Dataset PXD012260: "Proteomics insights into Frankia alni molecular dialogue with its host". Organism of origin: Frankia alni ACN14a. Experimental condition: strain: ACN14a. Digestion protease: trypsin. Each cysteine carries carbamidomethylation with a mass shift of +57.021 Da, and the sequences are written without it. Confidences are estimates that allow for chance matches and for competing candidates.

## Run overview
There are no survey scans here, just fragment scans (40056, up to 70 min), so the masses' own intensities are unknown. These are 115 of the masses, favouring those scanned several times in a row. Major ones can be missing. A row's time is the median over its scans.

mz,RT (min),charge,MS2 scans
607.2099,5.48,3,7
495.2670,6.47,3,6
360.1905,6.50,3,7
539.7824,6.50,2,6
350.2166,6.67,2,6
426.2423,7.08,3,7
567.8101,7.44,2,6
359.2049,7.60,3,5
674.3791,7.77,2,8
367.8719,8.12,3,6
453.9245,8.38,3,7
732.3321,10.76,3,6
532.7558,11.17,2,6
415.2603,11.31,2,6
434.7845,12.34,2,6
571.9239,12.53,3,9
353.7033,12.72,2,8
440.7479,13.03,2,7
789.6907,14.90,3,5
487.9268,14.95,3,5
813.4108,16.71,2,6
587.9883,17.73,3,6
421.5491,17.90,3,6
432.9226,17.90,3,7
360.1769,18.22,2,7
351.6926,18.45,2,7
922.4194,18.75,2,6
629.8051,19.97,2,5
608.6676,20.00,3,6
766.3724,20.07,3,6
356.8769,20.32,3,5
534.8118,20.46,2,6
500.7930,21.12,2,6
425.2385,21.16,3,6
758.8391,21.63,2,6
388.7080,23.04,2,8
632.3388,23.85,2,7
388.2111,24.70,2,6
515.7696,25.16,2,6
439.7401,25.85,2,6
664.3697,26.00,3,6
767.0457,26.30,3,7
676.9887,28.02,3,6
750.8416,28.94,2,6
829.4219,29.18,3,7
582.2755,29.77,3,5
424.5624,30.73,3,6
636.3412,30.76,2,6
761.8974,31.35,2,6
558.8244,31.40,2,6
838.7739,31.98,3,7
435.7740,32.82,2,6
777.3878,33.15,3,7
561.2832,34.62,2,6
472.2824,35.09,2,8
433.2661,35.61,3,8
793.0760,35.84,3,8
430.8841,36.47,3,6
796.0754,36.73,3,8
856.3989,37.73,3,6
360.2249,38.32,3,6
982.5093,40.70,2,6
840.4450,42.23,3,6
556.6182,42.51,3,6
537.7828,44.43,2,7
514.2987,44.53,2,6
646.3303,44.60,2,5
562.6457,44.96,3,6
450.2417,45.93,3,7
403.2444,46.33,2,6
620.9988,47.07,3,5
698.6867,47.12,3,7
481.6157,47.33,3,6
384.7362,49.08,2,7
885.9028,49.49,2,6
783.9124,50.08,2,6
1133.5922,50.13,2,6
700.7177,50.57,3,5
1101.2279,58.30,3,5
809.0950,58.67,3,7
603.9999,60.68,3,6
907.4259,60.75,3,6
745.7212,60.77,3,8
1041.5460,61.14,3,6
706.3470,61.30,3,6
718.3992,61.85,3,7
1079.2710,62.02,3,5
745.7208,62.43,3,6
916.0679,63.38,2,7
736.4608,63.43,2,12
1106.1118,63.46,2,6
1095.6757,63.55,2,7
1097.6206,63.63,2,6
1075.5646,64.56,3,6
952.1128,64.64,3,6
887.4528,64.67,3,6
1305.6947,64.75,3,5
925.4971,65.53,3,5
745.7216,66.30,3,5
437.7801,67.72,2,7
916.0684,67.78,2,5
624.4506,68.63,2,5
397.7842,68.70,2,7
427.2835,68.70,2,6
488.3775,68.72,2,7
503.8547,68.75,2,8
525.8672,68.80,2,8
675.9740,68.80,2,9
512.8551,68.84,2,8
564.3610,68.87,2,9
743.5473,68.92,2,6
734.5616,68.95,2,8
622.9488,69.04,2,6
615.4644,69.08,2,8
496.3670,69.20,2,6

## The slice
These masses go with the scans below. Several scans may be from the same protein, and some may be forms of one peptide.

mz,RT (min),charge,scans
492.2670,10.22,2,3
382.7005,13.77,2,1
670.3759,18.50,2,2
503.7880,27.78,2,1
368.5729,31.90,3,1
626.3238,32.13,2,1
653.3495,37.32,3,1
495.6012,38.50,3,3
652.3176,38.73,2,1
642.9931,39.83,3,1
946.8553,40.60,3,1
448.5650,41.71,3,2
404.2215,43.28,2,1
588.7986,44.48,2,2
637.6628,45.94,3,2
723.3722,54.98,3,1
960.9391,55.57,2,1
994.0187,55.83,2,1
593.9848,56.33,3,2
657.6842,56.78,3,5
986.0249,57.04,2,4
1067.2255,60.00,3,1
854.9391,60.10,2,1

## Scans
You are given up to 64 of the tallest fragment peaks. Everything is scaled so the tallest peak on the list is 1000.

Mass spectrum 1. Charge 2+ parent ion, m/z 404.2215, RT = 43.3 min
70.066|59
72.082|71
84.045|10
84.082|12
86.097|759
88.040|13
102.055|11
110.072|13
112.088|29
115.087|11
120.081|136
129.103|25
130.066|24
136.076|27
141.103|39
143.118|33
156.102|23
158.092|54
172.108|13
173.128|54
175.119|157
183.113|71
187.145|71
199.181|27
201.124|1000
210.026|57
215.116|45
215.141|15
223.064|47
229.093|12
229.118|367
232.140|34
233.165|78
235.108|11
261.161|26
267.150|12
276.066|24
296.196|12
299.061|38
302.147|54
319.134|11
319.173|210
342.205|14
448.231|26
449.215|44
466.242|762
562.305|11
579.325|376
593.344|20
Match: DLIFSGR
Reliability: 0.99
Source protein: enoyl-CoA hydratase (echA, Q0RDG2)
Peak annotations: immonium L/I 86.10, a1+ 88.04, immonium R-NH3 112.09, immonium F 120.08, y1-NH3+ 158.09, y1+ 175.12, a2+ 201.12, y2-NH3+ 215.12, b2+ 229.12, y2+ 232.14, IF-CO internal 233.17, FS internal 235.11, IF internal 261.16, y3-NH3+ 302.15, y3+ 319.17, b3+ 342.21, y4-H2O+ 448.23, y4-NH3+ 449.22, y4+ 466.24, y5-NH3+ 562.31, y5+ 579.33

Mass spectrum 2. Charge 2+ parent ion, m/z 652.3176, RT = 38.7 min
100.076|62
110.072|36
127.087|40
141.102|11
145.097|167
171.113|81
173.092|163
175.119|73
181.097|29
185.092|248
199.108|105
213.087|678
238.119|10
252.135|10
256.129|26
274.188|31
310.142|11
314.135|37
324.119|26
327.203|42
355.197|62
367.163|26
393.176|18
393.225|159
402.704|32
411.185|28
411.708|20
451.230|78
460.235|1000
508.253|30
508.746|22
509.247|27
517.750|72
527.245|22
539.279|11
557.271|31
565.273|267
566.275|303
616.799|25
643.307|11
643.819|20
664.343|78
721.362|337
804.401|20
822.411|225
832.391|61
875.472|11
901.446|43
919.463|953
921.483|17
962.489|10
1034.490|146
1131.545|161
Match: ATPDPTGVGDAFR
Reliability: 0.99
Source protein: Adenosine kinase (adoK, Q0RFH7)
Peak annotations: a2+ 145.10, TP-CO internal 171.11, b2+ 173.09, y1+ 175.12, TP-H2O internal 181.10, PD-CO internal 185.09, TP internal 199.11, PD internal 213.09, PTG-H2O internal 238.12, b3-H2O+ 252.14, PTG internal 256.13, PDP internal 310.14, TPD internal 314.14, PTGV internal 355.20, b4-H2O+ 367.16, y3+ 393.23, y8-H2O++ 402.70, TPDP internal 411.19, y8++ 411.71, y9-H2O++ 451.23, y9++ 460.24, y4+ 508.25, y10-H2O++ 508.75, y10-H2O++ isotope 509.25, y10++ 517.75, PTGVGD internal 527.25, y11-H2O++ 557.27, y5+ 565.27, y11++ 566.28, y12++ 616.80, precursor-H2O++ 643.31, y6+ 664.34, y7+ 721.36, y8-H2O+ 804.40, y8+ 822.41, y9-H2O+ 901.45, y9+ 919.46, y10+ 1034.49, y11+ 1131.55

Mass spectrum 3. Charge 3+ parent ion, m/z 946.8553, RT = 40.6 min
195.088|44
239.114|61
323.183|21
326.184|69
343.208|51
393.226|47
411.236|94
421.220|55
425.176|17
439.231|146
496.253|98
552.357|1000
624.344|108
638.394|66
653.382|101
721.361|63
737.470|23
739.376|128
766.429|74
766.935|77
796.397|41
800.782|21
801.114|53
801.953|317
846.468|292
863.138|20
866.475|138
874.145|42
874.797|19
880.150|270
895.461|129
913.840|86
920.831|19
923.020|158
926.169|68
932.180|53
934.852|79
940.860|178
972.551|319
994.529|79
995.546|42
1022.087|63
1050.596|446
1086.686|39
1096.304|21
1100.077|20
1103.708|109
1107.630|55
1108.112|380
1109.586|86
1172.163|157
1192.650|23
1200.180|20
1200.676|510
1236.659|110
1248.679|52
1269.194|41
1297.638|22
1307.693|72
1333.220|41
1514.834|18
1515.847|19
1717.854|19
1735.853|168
Match: VTTHGKDGVVIEAPESDPIRVPVVPAR
Reliability: 0.99
Source protein: Adenosine kinase (adoK, Q0RFH7)
Peak annotations: HG internal 195.09, TH internal 239.11, HGK internal 323.18, y3-NH3+ 326.18, y3+ 343.21, a4+ 411.24, b4-H2O+ 421.22, b4+ 439.23, b5+ 496.25, y10++ 552.36, b6+ 624.34, y6+ 638.39, y12++ 653.38, b7-H2O+ 721.36, y7+ 737.47, b7+ 739.38, y14++ 766.43, y14++ isotope 766.94, b8+ 796.40, y15++ 801.95, y24+++ 846.47, y16++ 866.48, y25+++ 880.15, b9+ 895.46, y17++ 923.02, precursor-H2O+++ 940.86, y18++ 972.55, b10+ 994.53, y19++ 1022.09, y20++ 1050.60, y10-NH3+ 1086.69, y10+ 1103.71, b11+ 1107.63, y21++ 1108.11, y22++ 1172.16, y23++ 1200.68, b12+ 1236.66, b24++ 1248.68, y24++ 1269.19, b13+ 1307.69, y14-NH3+ 1514.83, y14-NH3+ isotope 1515.85, b17-H2O+ 1717.85, b17+ 1735.85

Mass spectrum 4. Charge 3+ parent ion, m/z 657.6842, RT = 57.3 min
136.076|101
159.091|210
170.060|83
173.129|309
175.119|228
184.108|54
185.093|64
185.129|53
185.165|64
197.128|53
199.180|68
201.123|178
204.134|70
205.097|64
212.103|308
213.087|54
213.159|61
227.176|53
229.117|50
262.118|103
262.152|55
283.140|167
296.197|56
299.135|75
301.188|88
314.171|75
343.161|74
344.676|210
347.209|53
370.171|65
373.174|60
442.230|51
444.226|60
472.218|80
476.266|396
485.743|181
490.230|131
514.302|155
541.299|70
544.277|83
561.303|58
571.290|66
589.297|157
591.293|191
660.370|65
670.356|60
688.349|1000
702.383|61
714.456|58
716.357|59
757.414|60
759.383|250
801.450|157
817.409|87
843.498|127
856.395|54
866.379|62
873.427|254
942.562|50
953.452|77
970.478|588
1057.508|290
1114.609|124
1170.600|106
Match: FGGLDVVIISPNAPDAMVR
Reliability: 0.99
Source protein: Adenosine kinase (adoK, Q0RFH7)
Peak annotations: IS-CO internal 173.13, y1+ 175.12, PN-CO internal 184.11, SP internal 185.09, VI-CO internal 185.17, II-CO internal 199.18, IS internal 201.12, b2+ 205.10, PN internal 212.10, PD internal 213.09, VI internal 213.16, II internal 227.18, LD internal 229.12, b3+ 262.12, PNA internal 283.14, SPN internal 299.14, DVV internal 314.17, GGLD internal 343.16, y6++ 344.68, SPNA internal 370.17, b5-H2O+ 472.22, y4+ 476.27, y9++ 485.74, b5+ 490.23, a6+ 561.30, b6-H2O+ 571.29, b6+ 589.30, y5+ 591.29, b7-H2O+ 670.36, y6+ 688.35, y7+ 759.38, b8+ 801.45, y8-NH3+ 856.40, y8+ 873.43, y9-NH3+ 953.45, y9+ 970.48, y10+ 1057.51, y11+ 1170.60

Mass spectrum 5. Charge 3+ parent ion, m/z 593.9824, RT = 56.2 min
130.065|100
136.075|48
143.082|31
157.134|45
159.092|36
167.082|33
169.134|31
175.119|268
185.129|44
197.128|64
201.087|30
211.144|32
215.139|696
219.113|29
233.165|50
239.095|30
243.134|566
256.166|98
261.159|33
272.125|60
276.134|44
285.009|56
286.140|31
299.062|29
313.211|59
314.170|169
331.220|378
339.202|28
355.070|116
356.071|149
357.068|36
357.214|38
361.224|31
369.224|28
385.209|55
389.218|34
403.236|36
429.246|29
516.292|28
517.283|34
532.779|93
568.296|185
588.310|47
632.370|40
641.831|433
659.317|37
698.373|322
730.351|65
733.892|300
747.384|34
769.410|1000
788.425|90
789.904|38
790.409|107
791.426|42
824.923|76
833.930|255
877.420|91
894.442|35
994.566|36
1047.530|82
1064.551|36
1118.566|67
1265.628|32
Match: LEAALFAGLFATEDRR
Reliability: 0.99
Source protein: enoyl-CoA hydratase (echA, Q0RDG2)
Peak annotations: AA internal 143.08, AL-CO internal 157.13, y1+ 175.12, AL internal 185.13, EA internal 201.09, a2+ 215.14, FA internal 219.11, LF-CO internal 233.17, b2+ 243.13, AAL internal 256.17, LF internal 261.16, EAA internal 272.13, FAG internal 276.13, y2-H2O+ 313.21, b3+ 314.17, y2+ 331.22, a4+ 357.21, b4+ 385.21, LFAG internal 389.22, AALF internal 403.24, y9++ 532.78, y10++ 568.30, precursor-NH3+++ 588.31, y11++ 641.83, y5-NH3+ 659.32, y12++ 698.37, y6-NH3+ 730.35, y13++ 733.89, y14++ 769.41, y15-H2O++ 824.92, y15++ 833.93, y7-NH3+ 877.42, y7+ 894.44, y9-NH3+ 1047.53, y9+ 1064.55, y10-NH3+ 1118.57, y11-NH3+ 1265.63

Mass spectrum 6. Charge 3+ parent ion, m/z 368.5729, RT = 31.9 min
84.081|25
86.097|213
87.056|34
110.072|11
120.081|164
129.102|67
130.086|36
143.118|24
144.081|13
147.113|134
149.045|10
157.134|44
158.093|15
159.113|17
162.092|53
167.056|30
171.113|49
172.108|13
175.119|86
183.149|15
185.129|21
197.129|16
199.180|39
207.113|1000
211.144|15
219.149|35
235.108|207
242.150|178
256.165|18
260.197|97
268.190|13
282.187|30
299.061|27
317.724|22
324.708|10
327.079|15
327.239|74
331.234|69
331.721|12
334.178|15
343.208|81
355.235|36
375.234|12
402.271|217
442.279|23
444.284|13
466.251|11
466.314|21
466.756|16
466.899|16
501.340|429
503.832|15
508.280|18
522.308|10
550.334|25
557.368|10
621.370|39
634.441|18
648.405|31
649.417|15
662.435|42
Match: PIRVPVVPAR
Reliability: 0.90
Source protein: Adenosine kinase (adoK, Q0RFH7)
Peak annotations: immonium L/I 86.10, y1-NH3+ 158.09, y3++ 172.11, y1+ 175.12, a2+ 183.15, b2+ 211.14, b5++ 282.19, b6++ 331.72, y3+ 343.21, y4+ 442.28, b4+ 466.31, y9++ 503.83, y6-NH3+ 621.37, a6+ 634.44, b6+ 662.44

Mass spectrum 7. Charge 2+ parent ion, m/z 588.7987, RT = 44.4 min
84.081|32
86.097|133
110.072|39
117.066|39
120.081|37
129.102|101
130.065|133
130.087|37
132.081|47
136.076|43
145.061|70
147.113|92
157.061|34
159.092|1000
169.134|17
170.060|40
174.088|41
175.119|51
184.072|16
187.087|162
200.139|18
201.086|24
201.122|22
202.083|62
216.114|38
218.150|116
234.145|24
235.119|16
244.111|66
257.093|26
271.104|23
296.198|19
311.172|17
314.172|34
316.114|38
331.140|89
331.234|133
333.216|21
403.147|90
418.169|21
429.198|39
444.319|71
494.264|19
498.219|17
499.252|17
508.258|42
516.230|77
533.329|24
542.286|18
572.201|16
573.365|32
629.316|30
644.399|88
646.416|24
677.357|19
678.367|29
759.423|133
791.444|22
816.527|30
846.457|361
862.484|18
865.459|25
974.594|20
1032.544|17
Match: SGWSDAEILAK
Reliability: 0.99
Source protein: Adenosine kinase (adoK, Q0RFH7)
Peak annotations: immonium K-NH3 84.08, immonium L/I 86.10, a2+ 117.07, y1-H2O+ 129.10, y1-NH3+ 130.09, b2+ 145.06, y1+ 147.11, immonium W 159.09, y2-H2O+ 200.14, AE internal 201.09, y2-NH3+ 201.12, GW-CO internal 216.11, y2+ 218.15, GW internal 244.11, AEI internal 314.17, DAE internal 316.11, b3+ 331.14, y3+ 331.23, SDAE internal 403.15, b4+ 418.17, DAEI internal 429.20, y4+ 444.32, y9-NH3++ 508.26, y5+ 573.37, y6+ 644.40, y7+ 759.42, y8+ 846.46, y9+ 1032.54

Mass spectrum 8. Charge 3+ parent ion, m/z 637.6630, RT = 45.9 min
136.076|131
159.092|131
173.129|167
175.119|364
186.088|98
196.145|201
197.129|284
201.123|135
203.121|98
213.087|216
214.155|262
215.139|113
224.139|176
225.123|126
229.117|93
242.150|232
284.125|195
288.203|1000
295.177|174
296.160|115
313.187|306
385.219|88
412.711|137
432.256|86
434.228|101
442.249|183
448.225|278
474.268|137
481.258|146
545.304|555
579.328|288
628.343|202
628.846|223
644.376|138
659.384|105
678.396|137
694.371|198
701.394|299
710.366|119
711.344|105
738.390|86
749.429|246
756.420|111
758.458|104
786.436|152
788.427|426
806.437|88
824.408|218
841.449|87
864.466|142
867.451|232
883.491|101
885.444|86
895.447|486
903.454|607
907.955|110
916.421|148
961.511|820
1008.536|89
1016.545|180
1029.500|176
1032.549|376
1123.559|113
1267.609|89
Match: LDRPPMNALDSGVAADLR
Reliability: 0.99
Source protein: enoyl-CoA hydratase (echA, Q0RDG2)
Peak annotations: y1+ 175.12, NA internal 186.09, a2+ 201.12, b2+ 229.12, VAA internal 242.15, y2+ 288.20, b3+ 385.22, b7++ 412.71, b8++ 448.23, y4+ 474.27, y5+ 545.30, b5+ 579.33, y6+ 644.38, y7+ 701.39, b6+ 710.37, y8+ 788.43, b7+ 824.41, a8+ 867.45, y9-H2O+ 885.44, b8+ 895.45, y9+ 903.45, b9+ 1008.54, y10+ 1016.55, b10+ 1123.56, b12+ 1267.61

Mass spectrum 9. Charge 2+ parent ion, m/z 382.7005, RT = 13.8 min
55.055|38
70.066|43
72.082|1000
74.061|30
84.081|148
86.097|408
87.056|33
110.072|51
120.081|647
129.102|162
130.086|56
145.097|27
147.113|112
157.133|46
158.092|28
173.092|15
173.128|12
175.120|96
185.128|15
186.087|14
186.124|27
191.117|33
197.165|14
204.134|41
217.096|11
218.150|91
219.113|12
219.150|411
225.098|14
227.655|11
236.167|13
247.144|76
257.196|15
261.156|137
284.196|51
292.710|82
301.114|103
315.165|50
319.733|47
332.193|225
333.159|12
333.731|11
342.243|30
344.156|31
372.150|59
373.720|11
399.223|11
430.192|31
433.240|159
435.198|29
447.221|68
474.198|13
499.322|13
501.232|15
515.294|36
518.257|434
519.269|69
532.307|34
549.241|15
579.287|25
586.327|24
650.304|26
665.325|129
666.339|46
Match: VFADNAK
Reliability: 0.99
Source protein: enoyl-CoA hydratase (echA, Q0RDG2)
Peak annotations: immonium V 72.08, immonium K-NH3 84.08, immonium N 87.06, immonium F 120.08, y1-H2O+ 129.10, y1-NH3+ 130.09, y1+ 147.11, NA-CO internal 158.09, NA internal 186.09, FA-CO internal 191.12, y2+ 218.15, FA internal 219.11, a2+ 219.15, b2+ 247.14, ADN internal 301.11, y3-NH3+ 315.17, y3+ 332.19, ADNA internal 372.15, y4-NH3+ 430.19, y4+ 447.22, y5-NH3+ 501.23, y5+ 518.26, y6+ 665.33

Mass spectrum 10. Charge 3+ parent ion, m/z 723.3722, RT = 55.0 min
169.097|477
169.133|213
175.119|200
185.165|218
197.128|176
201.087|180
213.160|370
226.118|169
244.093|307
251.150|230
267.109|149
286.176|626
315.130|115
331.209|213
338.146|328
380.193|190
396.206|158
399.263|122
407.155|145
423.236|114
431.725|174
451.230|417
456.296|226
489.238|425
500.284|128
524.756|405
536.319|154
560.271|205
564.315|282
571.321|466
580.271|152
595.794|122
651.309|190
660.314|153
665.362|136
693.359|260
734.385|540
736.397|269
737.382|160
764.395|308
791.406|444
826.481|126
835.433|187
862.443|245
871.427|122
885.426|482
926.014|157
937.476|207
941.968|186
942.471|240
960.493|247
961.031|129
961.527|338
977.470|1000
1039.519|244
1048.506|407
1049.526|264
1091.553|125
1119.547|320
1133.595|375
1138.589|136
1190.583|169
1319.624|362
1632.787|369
Match: RITEAYGADAAAEIAEHLPAV
Reliability: 0.99
Source protein: Adenosine kinase (adoK, Q0RFH7)
Peak annotations: PA internal 169.10, EA internal 201.09, GAD internal 244.09, HL internal 251.15, EH internal 267.11, y3+ 286.18, GADA internal 315.13, AEH internal 338.15, EHL internal 380.19, b7++ 396.21, y4+ 399.26, YGAD internal 407.16, b8++ 431.73, IAEH internal 451.23, b9++ 489.24, b4+ 500.28, b10++ 524.76, y5+ 536.32, b11++ 560.27, b5+ 571.32, b12++ 595.79, b13-H2O++ 651.31, b13++ 660.31, y6+ 665.36, b6+ 734.39, y7+ 736.40, b7+ 791.41, b8+ 862.44, b17++ 885.43, b18++ 941.97, b18++ isotope 942.47, b9+ 977.47, b10+ 1048.51, a11+ 1091.55, b11+ 1119.55, b12+ 1190.58, b13+ 1319.62, b16+ 1632.79

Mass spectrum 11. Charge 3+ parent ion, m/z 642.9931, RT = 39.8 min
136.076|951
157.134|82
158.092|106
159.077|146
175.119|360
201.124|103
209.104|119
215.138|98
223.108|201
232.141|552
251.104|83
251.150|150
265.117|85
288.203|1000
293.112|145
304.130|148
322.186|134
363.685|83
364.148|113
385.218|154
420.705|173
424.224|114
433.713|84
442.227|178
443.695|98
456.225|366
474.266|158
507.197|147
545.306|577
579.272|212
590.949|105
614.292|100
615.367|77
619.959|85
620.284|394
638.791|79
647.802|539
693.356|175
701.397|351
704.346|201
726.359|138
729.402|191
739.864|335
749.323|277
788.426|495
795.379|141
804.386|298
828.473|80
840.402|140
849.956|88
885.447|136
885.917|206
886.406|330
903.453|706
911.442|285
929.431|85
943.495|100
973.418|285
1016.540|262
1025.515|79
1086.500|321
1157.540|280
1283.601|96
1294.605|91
Against scan 8, this peptide measures about 15.99 Da heavier. Shared peaks include that scan's y1+, y2+, y4+, y5+, y7+, y8+, y9+ and y10+. Shifted by that mass, divided by the ion's charge: scan 8's b6+ to 726.36, b7+ to 840.40, b7++ to 420.71, b8+ to 911.44, b8++ to 456.23.
Match: LDRPPM(ox)NALDSGVAADLR
Reliability: 0.99
Source protein: enoyl-CoA hydratase (echA, Q0RDG2)
Peak annotations: y1-NH3+ 158.09, y1+ 175.12, a2+ 201.12, y2+ 288.20, b6++ 363.69, b3+ 385.22, b7++ 420.71, b8++ 456.23, y4+ 474.27, y5+ 545.31, y7+ 701.40, b6+ 726.36, y8+ 788.43, b7+ 840.40, y9-H2O+ 885.45, y9+ 903.45, b8+ 911.44, y10+ 1016.54, b12+ 1283.60
Another precursor seems to contribute: ASYEALHALSHELCDGR (3+, m/z 643.64): b2+ 159.08, y2+ 232.14, y4+ 507.20, y5+ 620.28, y6+ 749.32, y8+ 973.42, y9+ 1086.50, y10+ 1157.54

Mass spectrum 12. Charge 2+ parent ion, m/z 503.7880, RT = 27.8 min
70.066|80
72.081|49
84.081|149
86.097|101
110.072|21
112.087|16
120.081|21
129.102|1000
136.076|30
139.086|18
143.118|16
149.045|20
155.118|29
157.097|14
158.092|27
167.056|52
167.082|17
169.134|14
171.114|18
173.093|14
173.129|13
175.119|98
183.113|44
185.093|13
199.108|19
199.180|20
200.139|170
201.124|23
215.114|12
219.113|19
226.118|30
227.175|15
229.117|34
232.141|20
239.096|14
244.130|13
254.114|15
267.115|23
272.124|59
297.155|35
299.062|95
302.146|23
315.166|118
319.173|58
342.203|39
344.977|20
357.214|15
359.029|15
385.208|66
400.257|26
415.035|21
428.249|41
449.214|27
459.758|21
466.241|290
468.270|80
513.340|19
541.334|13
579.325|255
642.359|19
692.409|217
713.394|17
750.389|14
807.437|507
Against scan 1, the neutral mass is about 199.13 Da heavier. Shared peaks include that scan's y1+, y2+, y3+, y4+ and y5+. Moved by the same mass: scan 1's b2+ to 428.25 (b4+ here), b3+ to 541.33 (b5+ here).
Match: AKDLIFSGR
Reliability: 0.99
Source protein: enoyl-CoA hydratase (echA, Q0RDG2)
Peak annotations: immonium K-NH3 84.08, immonium L/I 86.10, immonium R-NH3 112.09, immonium F 120.08, y1-NH3+ 158.09, y1+ 175.12, b2-NH3+ 183.11, LI-CO internal 199.18, b2+ 200.14, DL-CO internal 201.12, y2-NH3+ 215.11, LI internal 227.18, DL internal 229.12, y2+ 232.14, KD internal 244.13, b3-H2O+ 297.16, y3-NH3+ 302.15, b3+ 315.17, y3+ 319.17, DLI internal 342.20, KDL internal 357.21, a4+ 400.26, b4+ 428.25, y4-NH3+ 449.21, y8-NH3++ 459.76, y4+ 466.24, y8++ 468.27, a5+ 513.34, b5+ 541.33, y5+ 579.33, y6+ 692.41, y7+ 807.44

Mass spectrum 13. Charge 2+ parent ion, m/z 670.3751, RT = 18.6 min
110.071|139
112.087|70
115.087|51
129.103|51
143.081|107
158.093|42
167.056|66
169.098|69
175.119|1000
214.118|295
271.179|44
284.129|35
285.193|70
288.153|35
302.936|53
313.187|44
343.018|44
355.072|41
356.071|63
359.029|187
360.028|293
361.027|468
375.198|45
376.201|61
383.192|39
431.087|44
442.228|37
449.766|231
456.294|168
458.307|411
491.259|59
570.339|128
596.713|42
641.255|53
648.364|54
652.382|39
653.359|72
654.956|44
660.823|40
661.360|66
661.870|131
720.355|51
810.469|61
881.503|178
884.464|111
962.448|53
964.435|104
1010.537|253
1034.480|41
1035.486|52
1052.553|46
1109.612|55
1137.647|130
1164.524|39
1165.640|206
Match: AAAVEATRNPAIR
Reliability: 0.99
Source protein: enoyl-CoA hydratase (echA, Q0RDG2)
Peak annotations: immonium R-NH3 112.09, a2+ 115.09, b2+ 143.08, y1-NH3+ 158.09, PA internal 169.10, y1+ 175.12, b3+ 214.12, y2-NH3+ 271.18, a4+ 285.19, b4+ 313.19, b5+ 442.23, y8++ 449.77, y4+ 456.29, b10++ 491.26, y5+ 570.34, precursor-H2O++ 661.36, precursor-NH3++ 661.87, y7-NH3+ 810.47, y8-NH3+ 881.50, b9+ 884.46, y9-NH3+ 1010.54, b11+ 1052.55, y10-NH3+ 1109.61, b12+ 1165.64

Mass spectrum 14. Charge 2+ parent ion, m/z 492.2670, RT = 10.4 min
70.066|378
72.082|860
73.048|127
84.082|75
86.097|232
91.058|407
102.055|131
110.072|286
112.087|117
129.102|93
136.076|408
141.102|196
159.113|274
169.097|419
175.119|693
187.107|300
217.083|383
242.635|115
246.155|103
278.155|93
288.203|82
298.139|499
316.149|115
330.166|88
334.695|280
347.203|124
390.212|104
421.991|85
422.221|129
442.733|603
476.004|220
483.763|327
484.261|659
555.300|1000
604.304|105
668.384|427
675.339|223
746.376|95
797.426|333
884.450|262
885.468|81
Match: VSEIAHTAR
Reliability: 0.99
Source protein: Adenosine kinase (adoK, Q0RFH7)
Peak annotations: immonium V 72.08, immonium L/I 86.10, immonium E 102.06, immonium H 110.07, immonium R-NH3 112.09, a2+ 159.11, b2-H2O+ 169.10, y1+ 175.12, b2+ 187.11, SE internal 217.08, y4++ 242.64, y2+ 246.16, y5++ 278.16, b3-H2O+ 298.14, b3+ 316.15, SEI internal 330.17, y6++ 334.70, y3+ 347.20, y7-H2O++ 390.21, y8++ 442.73, y4+ 484.26, y5+ 555.30, y6+ 668.38, y7+ 797.43, y8+ 884.45

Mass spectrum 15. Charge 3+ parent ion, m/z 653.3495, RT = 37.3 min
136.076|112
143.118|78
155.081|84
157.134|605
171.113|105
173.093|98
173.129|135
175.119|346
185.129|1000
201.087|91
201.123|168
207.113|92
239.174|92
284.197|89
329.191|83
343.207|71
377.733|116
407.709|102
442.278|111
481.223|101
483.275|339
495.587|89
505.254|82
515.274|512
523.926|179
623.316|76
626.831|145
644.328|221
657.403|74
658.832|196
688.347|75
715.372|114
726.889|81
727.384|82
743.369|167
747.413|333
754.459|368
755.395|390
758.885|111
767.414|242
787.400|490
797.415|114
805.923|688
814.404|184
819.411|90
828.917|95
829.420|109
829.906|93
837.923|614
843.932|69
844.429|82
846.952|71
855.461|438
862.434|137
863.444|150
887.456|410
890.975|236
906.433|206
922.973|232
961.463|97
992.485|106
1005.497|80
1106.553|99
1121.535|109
Match: IAVTGSIATDHLM(ox)RFPGR
Reliability: 0.99
Source protein: Adenosine kinase (adoK, Q0RFH7)
Peak annotations: AV-CO internal 143.12, PG internal 155.08, a2+ 157.13, AV internal 171.11, AT internal 173.09, VT-CO internal 173.13, y1+ 175.12, b2+ 185.13, VT internal 201.12, b3+ 284.20, y3+ 329.19, y8-CH4SO++ 483.28, y8++ 515.27, y10++ 623.32, y11-CH4SO++ 626.83, y11++ 658.83, y12++ 715.37, y13-CH4SO++ 726.89, y13-CH4SO++ isotope 727.38, y14-CH4SO++ 755.40, y13++ 758.89, y14++ 787.40, y15-CH4SO++ 805.92, y15-H2O++ 828.92, y15-H2O++ isotope 829.42, y15++ 837.92, y16-CH4SO++ 855.46, y16++ 887.46, y17-CH4SO++ 890.98, y17++ 922.97

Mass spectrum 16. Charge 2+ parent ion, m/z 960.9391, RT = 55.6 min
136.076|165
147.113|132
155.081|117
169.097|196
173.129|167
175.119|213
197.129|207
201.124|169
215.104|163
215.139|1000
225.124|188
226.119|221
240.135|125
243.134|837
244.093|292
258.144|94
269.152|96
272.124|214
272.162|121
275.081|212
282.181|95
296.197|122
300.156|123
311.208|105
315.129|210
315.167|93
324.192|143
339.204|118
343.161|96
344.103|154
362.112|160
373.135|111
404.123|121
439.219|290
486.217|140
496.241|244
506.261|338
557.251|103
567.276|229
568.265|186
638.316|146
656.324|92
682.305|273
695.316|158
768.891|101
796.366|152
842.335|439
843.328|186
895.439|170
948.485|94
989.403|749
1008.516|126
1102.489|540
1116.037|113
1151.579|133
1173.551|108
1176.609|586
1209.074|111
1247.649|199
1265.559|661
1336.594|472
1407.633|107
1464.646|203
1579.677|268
Match: ELVDGAAYLFCNEYEK
Reliability: 0.99
Source protein: Adenosine kinase (adoK, Q0RFH7)
Peak annotations: immonium Y 136.08, y1+ 147.11, VD internal 215.10, a2+ 215.14, b2-H2O+ 225.12, b2+ 243.13, NE internal 244.09, y2-H2O+ 258.14, VDG internal 272.12, CN internal 275.08, DGAA internal 315.13, b3-H2O+ 324.19, VDGA internal 343.16, CNE internal 404.12, y3+ 439.22, b5-H2O+ 496.24, b6-H2O+ 567.28, y4+ 568.27, b7-H2O+ 638.32, b7+ 656.32, y5+ 682.31, y11-H2O++ 695.32, y6+ 842.34, y7+ 989.40, y8+ 1102.49, y9+ 1265.56, y10+ 1336.59, y11+ 1407.63, y12+ 1464.65, y13+ 1579.68

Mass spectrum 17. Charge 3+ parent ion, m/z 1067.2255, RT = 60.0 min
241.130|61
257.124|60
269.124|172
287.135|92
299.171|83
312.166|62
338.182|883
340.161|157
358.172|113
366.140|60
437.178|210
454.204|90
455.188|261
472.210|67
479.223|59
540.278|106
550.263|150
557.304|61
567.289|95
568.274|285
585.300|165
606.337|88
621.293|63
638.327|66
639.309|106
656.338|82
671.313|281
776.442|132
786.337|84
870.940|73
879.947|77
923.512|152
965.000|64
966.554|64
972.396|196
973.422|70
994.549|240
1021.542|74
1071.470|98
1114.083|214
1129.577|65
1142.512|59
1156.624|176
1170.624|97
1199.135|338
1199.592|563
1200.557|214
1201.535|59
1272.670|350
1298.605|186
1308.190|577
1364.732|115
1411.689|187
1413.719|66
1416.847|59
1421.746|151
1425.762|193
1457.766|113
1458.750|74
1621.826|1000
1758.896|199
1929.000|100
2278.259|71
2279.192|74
Match: GGTAANIAFGLGQLGLHPILVGAVGEDFADYR
Reliability: 0.99
Source protein: Adenosine kinase (adoK, Q0RFH7)
Peak annotations: AAN internal 257.12, b4-H2O+ 269.12, b4+ 287.14, ANI internal 299.17, y2+ 338.18, b5-H2O+ 340.16, b5+ 358.17, b6-H2O+ 454.20, b6-NH3+ 455.19, a7+ 557.30, b7-H2O+ 567.29, b7-NH3+ 568.27, b7+ 585.30, b8-H2O+ 638.33, b8-NH3+ 639.31, b8+ 656.34, y5+ 671.31, y6+ 786.34, y16-H2O++ 870.94, y16++ 879.95, y18++ 965.00, y19++ 1021.54, y9+ 1071.47, y21++ 1114.08, y10+ 1142.51, y22++ 1170.62, y23++ 1199.14, y24++ 1272.67, y12+ 1298.61, y25++ 1308.19, y26++ 1364.73, y13+ 1411.69, y27++ 1421.75, y15+ 1621.83, y16+ 1758.90, y18+ 1929.00

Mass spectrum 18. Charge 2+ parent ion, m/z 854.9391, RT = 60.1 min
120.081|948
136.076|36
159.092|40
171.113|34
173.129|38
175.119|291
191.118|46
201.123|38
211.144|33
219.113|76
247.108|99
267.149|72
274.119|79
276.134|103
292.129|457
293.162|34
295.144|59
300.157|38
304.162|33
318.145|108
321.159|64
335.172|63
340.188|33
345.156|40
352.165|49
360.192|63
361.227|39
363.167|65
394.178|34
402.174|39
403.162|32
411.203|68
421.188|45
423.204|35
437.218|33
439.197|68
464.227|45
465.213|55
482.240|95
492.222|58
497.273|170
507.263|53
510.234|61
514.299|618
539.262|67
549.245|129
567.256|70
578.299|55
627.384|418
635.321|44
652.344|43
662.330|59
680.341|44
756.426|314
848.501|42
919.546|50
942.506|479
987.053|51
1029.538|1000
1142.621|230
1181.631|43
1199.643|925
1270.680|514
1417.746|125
Match: SGFFAGLSWELPLER
Reliability: 0.99
Source protein: Adenosine kinase (adoK, Q0RFH7)
Peak annotations: immonium F 120.08, immonium W 159.09, GL internal 171.11, LS-CO internal 173.13, y1+ 175.12, FA-CO internal 191.12, LS internal 201.12, LP internal 211.14, FA internal 219.11, FF-CO internal 267.15, b3-H2O+ 274.12, FAG internal 276.13, b3+ 292.13, FF internal 295.14, y2+ 304.16, ELP internal 340.19, GFF internal 352.17, SWE internal 403.16, a4+ 411.20, b4-H2O+ 421.19, GFFA internal 423.20, b4+ 439.20, a5+ 482.24, b5-H2O+ 492.22, y4-NH3+ 497.27, b5+ 510.23, y4+ 514.30, a6+ 539.26, b6-H2O+ 549.25, b6+ 567.26, y5+ 627.38, a7+ 652.34, b7-H2O+ 662.33, b7+ 680.34, y6+ 756.43, y7+ 942.51, y8+ 1029.54, y9+ 1142.62, y10-H2O+ 1181.63, y10+ 1199.64, y11+ 1270.68, y12+ 1417.75

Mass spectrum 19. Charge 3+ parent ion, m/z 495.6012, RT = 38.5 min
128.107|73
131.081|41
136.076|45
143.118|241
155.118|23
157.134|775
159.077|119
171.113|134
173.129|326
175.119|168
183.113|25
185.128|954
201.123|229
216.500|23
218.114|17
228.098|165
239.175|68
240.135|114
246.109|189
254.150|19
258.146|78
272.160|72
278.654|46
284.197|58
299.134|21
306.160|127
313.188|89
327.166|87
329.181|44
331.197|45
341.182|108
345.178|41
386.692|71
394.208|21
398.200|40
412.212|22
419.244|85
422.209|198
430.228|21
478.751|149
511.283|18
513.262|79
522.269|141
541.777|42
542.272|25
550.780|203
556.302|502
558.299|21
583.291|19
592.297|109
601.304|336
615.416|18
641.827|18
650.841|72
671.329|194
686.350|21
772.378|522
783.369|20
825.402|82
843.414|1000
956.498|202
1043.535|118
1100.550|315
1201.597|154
Against scan 15, the neutral mass is about 473.24 Da lighter. Shared peaks include that scan's b2+, b3+ and y1+. Moved by the same mass, divided by the ion's charge: that scan's y8++ to 278.65 (y4++ here), y10++ to 386.69 (y6++ here), y11++ to 422.21 (y7++ here), y12++ to 478.75 (y8++ here), y13++ to 522.27 (y9++ here).
Match: IAVTGSIATDHLMR
Reliability: 0.99
Source protein: Adenosine kinase (adoK, Q0RFH7)
Peak annotations: TG-CO internal 131.08, AV-CO internal 143.12, a2+ 157.13, TG internal 159.08, AV internal 171.11, VT-CO internal 173.13, y1+ 175.12, VT-H2O internal 183.11, b2+ 185.13, VT internal 201.12, TGS-H2O internal 228.10, VTG-H2O internal 240.14, TGS internal 246.11, AVT-H2O internal 254.15, VTG internal 258.15, AVT internal 272.16, y4++ 278.65, b3+ 284.20, y2+ 306.16, y5-H2O++ 327.17, AVTG internal 329.18, VTGS internal 345.18, y6++ 386.69, y3+ 419.24, y7++ 422.21, y8++ 478.75, b6-H2O+ 511.28, y9-H2O++ 513.26, y9++ 522.27, y10-H2O++ 541.78, y10-NH3++ 542.27, y10++ 550.78, y4+ 556.30, y11-H2O++ 592.30, y11++ 601.30, y12-H2O++ 641.83, y12++ 650.84, y5+ 671.33, y13++ 686.35, y6+ 772.38, y7-H2O+ 825.40, y7+ 843.41, y8+ 956.50, y9+ 1043.54, y10+ 1100.55, y11+ 1201.60

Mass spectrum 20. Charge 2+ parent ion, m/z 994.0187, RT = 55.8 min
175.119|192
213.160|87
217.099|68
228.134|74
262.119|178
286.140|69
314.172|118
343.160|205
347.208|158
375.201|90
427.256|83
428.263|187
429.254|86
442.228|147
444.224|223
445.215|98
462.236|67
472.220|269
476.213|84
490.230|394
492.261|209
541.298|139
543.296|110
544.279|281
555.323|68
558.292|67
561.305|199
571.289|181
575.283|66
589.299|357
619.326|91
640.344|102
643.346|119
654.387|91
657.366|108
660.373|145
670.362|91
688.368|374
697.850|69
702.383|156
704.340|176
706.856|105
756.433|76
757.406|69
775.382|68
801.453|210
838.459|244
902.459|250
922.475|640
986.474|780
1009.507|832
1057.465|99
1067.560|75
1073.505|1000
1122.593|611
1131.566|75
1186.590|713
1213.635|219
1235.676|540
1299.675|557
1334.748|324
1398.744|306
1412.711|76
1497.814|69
Against scan 4, the neutral mass is about 15.99 Da heavier. Shared peaks include that scan's b3+, b5+, b6+, b8+ and y1+. Moved by the same mass: scan 4's y4+ to 492.26, y6+ to 704.34, y7+ to 775.38, y9+ to 986.47, y10+ to 1073.51.
Match: FGGLDVVIISPNAPDAM(ox)VR
Reliability: 0.99
Source protein: Adenosine kinase (adoK, Q0RFH7)
Peak annotations: y1+ 175.12, VI internal 213.16, GGL internal 228.13, b3+ 262.12, GLD internal 286.14, DVV internal 314.17, GGLD internal 343.16, a4+ 347.21, b4+ 375.20, LDVV internal 427.26, y4-CH4SO+ 428.26, a5+ 462.24, b5-H2O+ 472.22, b5+ 490.23, y4+ 492.26, a6+ 561.31, b6-H2O+ 571.29, b6+ 589.30, y6-CH4SO+ 640.34, a7+ 660.37, b7-H2O+ 670.36, b7+ 688.37, y6+ 704.34, y7+ 775.38, b8+ 801.45, y9-CH4SO+ 922.48, y9+ 986.47, y10-CH4SO+ 1009.51, y10+ 1073.51, y11-CH4SO+ 1122.59, y11+ 1186.59, y12-CH4SO+ 1235.68, y12+ 1299.68, y13-CH4SO+ 1334.75, y13+ 1398.74, y14+ 1497.81

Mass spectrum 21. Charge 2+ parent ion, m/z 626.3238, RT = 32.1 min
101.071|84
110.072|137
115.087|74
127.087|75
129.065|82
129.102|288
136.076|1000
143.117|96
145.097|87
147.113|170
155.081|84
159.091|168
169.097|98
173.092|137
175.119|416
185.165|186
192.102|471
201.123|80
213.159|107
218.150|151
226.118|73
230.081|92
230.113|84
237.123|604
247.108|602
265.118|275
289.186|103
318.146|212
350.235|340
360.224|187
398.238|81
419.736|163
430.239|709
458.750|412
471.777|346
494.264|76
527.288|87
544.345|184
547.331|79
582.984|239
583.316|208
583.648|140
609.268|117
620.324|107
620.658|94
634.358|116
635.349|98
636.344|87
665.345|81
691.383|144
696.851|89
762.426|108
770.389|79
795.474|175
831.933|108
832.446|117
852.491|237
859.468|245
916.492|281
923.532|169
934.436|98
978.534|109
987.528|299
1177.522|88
Match: YTAGPAM(ox)ALAAAK
Reliability: 0.99
Source protein: enoyl-CoA hydratase (echA, Q0RDG2)
Peak annotations: AG-CO internal 101.07, GP-CO internal 127.09, AG internal 129.07, y1-H2O+ 129.10, immonium Y 136.08, TA-CO internal 145.10, y1+ 147.11, GP internal 155.08, PA internal 169.10, TA internal 173.09, y2-NH3+ 201.12, y2+ 218.15, AGP internal 226.12, TAG internal 230.11, a2+ 237.12, b2-H2O+ 247.11, b2+ 265.12, y3+ 289.19, b3-H2O+ 318.15, y4+ 360.22, y9-CH4SO++ 398.24, y9++ 430.24, y10++ 458.75, y11++ 494.26, y6+ 544.35, y7+ 691.38, y9-CH4SO+ 795.47, y10-CH4SO+ 852.49, y9+ 859.47, y10+ 916.49, y11-CH4SO+ 923.53, y11+ 987.53

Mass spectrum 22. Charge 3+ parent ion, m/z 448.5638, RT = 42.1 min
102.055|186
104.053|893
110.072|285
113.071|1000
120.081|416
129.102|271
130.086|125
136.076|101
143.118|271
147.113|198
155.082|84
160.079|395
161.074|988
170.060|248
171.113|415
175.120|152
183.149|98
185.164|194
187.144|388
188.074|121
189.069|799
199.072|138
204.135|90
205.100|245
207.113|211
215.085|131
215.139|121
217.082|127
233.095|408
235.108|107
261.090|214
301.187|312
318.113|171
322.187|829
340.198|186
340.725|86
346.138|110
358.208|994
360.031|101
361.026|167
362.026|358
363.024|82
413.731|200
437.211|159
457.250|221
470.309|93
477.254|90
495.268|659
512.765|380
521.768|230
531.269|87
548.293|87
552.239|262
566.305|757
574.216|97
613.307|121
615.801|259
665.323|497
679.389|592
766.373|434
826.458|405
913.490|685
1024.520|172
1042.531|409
Match: IGMESFLAHGPGK
Reliability: 0.99
Source protein: enoyl-CoA hydratase (echA, Q0RDG2)
Peak annotations: immonium E 102.06, immonium M 104.05, immonium H 110.07, immonium F 120.08, y1-H2O+ 129.10, y1-NH3+ 130.09, a2+ 143.12, y1+ 147.11, GP internal 155.08, GM-CO internal 161.07, b2+ 171.11, GM internal 189.07, ES-H2O internal 199.07, y2+ 204.14, SF-CO internal 207.11, ES internal 217.08, ME-CO internal 233.10, SF internal 235.11, ME internal 261.09, y3+ 301.19, GME internal 318.11, LAH internal 322.19, y7++ 340.20, y4+ 358.21, y8++ 413.73, y9++ 457.25, y5+ 495.27, y10-H2O++ 512.77, y10++ 521.77, y6+ 566.31, y12++ 615.80, y7+ 679.39, y8+ 826.46, y9+ 913.49, y10-H2O+ 1024.52, y10+ 1042.53

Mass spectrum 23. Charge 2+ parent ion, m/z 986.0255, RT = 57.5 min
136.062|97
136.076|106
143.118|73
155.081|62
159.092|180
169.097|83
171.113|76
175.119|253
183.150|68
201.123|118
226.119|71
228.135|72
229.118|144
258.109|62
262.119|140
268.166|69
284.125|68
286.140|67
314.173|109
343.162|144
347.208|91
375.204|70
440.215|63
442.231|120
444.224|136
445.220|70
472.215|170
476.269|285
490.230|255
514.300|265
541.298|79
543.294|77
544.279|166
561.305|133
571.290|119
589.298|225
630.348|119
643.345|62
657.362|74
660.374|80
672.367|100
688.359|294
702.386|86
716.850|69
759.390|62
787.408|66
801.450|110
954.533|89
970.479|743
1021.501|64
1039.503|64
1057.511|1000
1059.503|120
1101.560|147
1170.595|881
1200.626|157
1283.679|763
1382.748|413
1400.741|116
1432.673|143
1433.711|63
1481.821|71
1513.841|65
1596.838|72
Same neutral mass as scan 4, in a different charge state and at about the same time. The peaks in common include scan 4's b6+, b8+, y1+, y4+, y7+, y9+, y10+ and y11+.
Match: FGGLDVVIISPNAPDAMVR
Reliability: 0.99
Source protein: Adenosine kinase (adoK, Q0RFH7)
Peak annotations: GL-CO internal 143.12, AP internal 169.10, GL internal 171.11, y1+ 175.12, IS internal 201.12, GGL internal 228.14, LD internal 229.12, b3+ 262.12, APD internal 284.13, GLD internal 286.14, DVV internal 314.17, GGLD internal 343.16, a4+ 347.21, b4+ 375.20, b5-H2O+ 472.22, y4+ 476.27, b5+ 490.23, a6+ 561.31, b6-H2O+ 571.29, b6+ 589.30, y7+ 759.39, b8+ 801.45, y9+ 970.48, y10-H2O+ 1039.50, y10+ 1057.51, y11+ 1170.60, y13+ 1382.75, y14+ 1481.82, y15+ 1596.84

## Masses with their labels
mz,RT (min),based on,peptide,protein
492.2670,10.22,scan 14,VSEIAHTAR,adoK
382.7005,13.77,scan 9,VFADNAK,echA
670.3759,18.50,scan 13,AAAVEATRNPAIR,echA
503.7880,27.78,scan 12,AKDLIFSGR,echA
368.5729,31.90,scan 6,PIRVPVVPAR,adoK
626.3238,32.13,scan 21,YTAGPAM(ox)ALAAAK,echA
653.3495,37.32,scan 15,IAVTGSIATDHLM(ox)RFPGR,adoK
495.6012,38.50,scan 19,IAVTGSIATDHLMR,adoK
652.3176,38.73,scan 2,ATPDPTGVGDAFR,adoK
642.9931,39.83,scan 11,LDRPPM(ox)NALDSGVAADLR,echA
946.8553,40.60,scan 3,VTTHGKDGVVIEAPESDPIRVPVVPAR,adoK
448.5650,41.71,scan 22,IGMESFLAHGPGK,echA
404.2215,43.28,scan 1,DLIFSGR,echA
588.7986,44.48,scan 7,SGWSDAEILAK,adoK
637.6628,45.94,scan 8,LDRPPMNALDSGVAADLR,echA
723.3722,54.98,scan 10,RITEAYGADAAAEIAEHLPAV,adoK
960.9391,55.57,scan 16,ELVDGAAYLFCNEYEK,adoK
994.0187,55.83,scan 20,FGGLDVVIISPNAPDAM(ox)VR,adoK
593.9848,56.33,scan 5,LEAALFAGLFATEDRR,echA
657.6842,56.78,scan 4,FGGLDVVIISPNAPDAMVR,adoK
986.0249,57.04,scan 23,FGGLDVVIISPNAPDAMVR,adoK
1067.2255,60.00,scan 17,GGTAANIAFGLGQLGLHPILVGAVGEDFADYR,adoK
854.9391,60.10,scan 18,SGFFAGLSWELPLER,adoK

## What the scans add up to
- Scans 1, 5, 8, 9, 11, 12, 13, 21 and 22: 8 peptides of enoyl-CoA hydratase (echA, Q0RDG2). These scans cover residues 17-47, 119-125, 154-162, 195-207 and 224-252 of its 258 residues.
- Scans 2, 3, 4, 6, 7, 10, 14, 15, 16, 17, 18, 19, 20 and 23: 12 peptides of Adenosine kinase (adoK, Q0RFH7). These scans cover residues 10-27, 54-85, 100-108, 143-161, 191-206, 213-223, 228-282 and 313-333 of its 333 residues.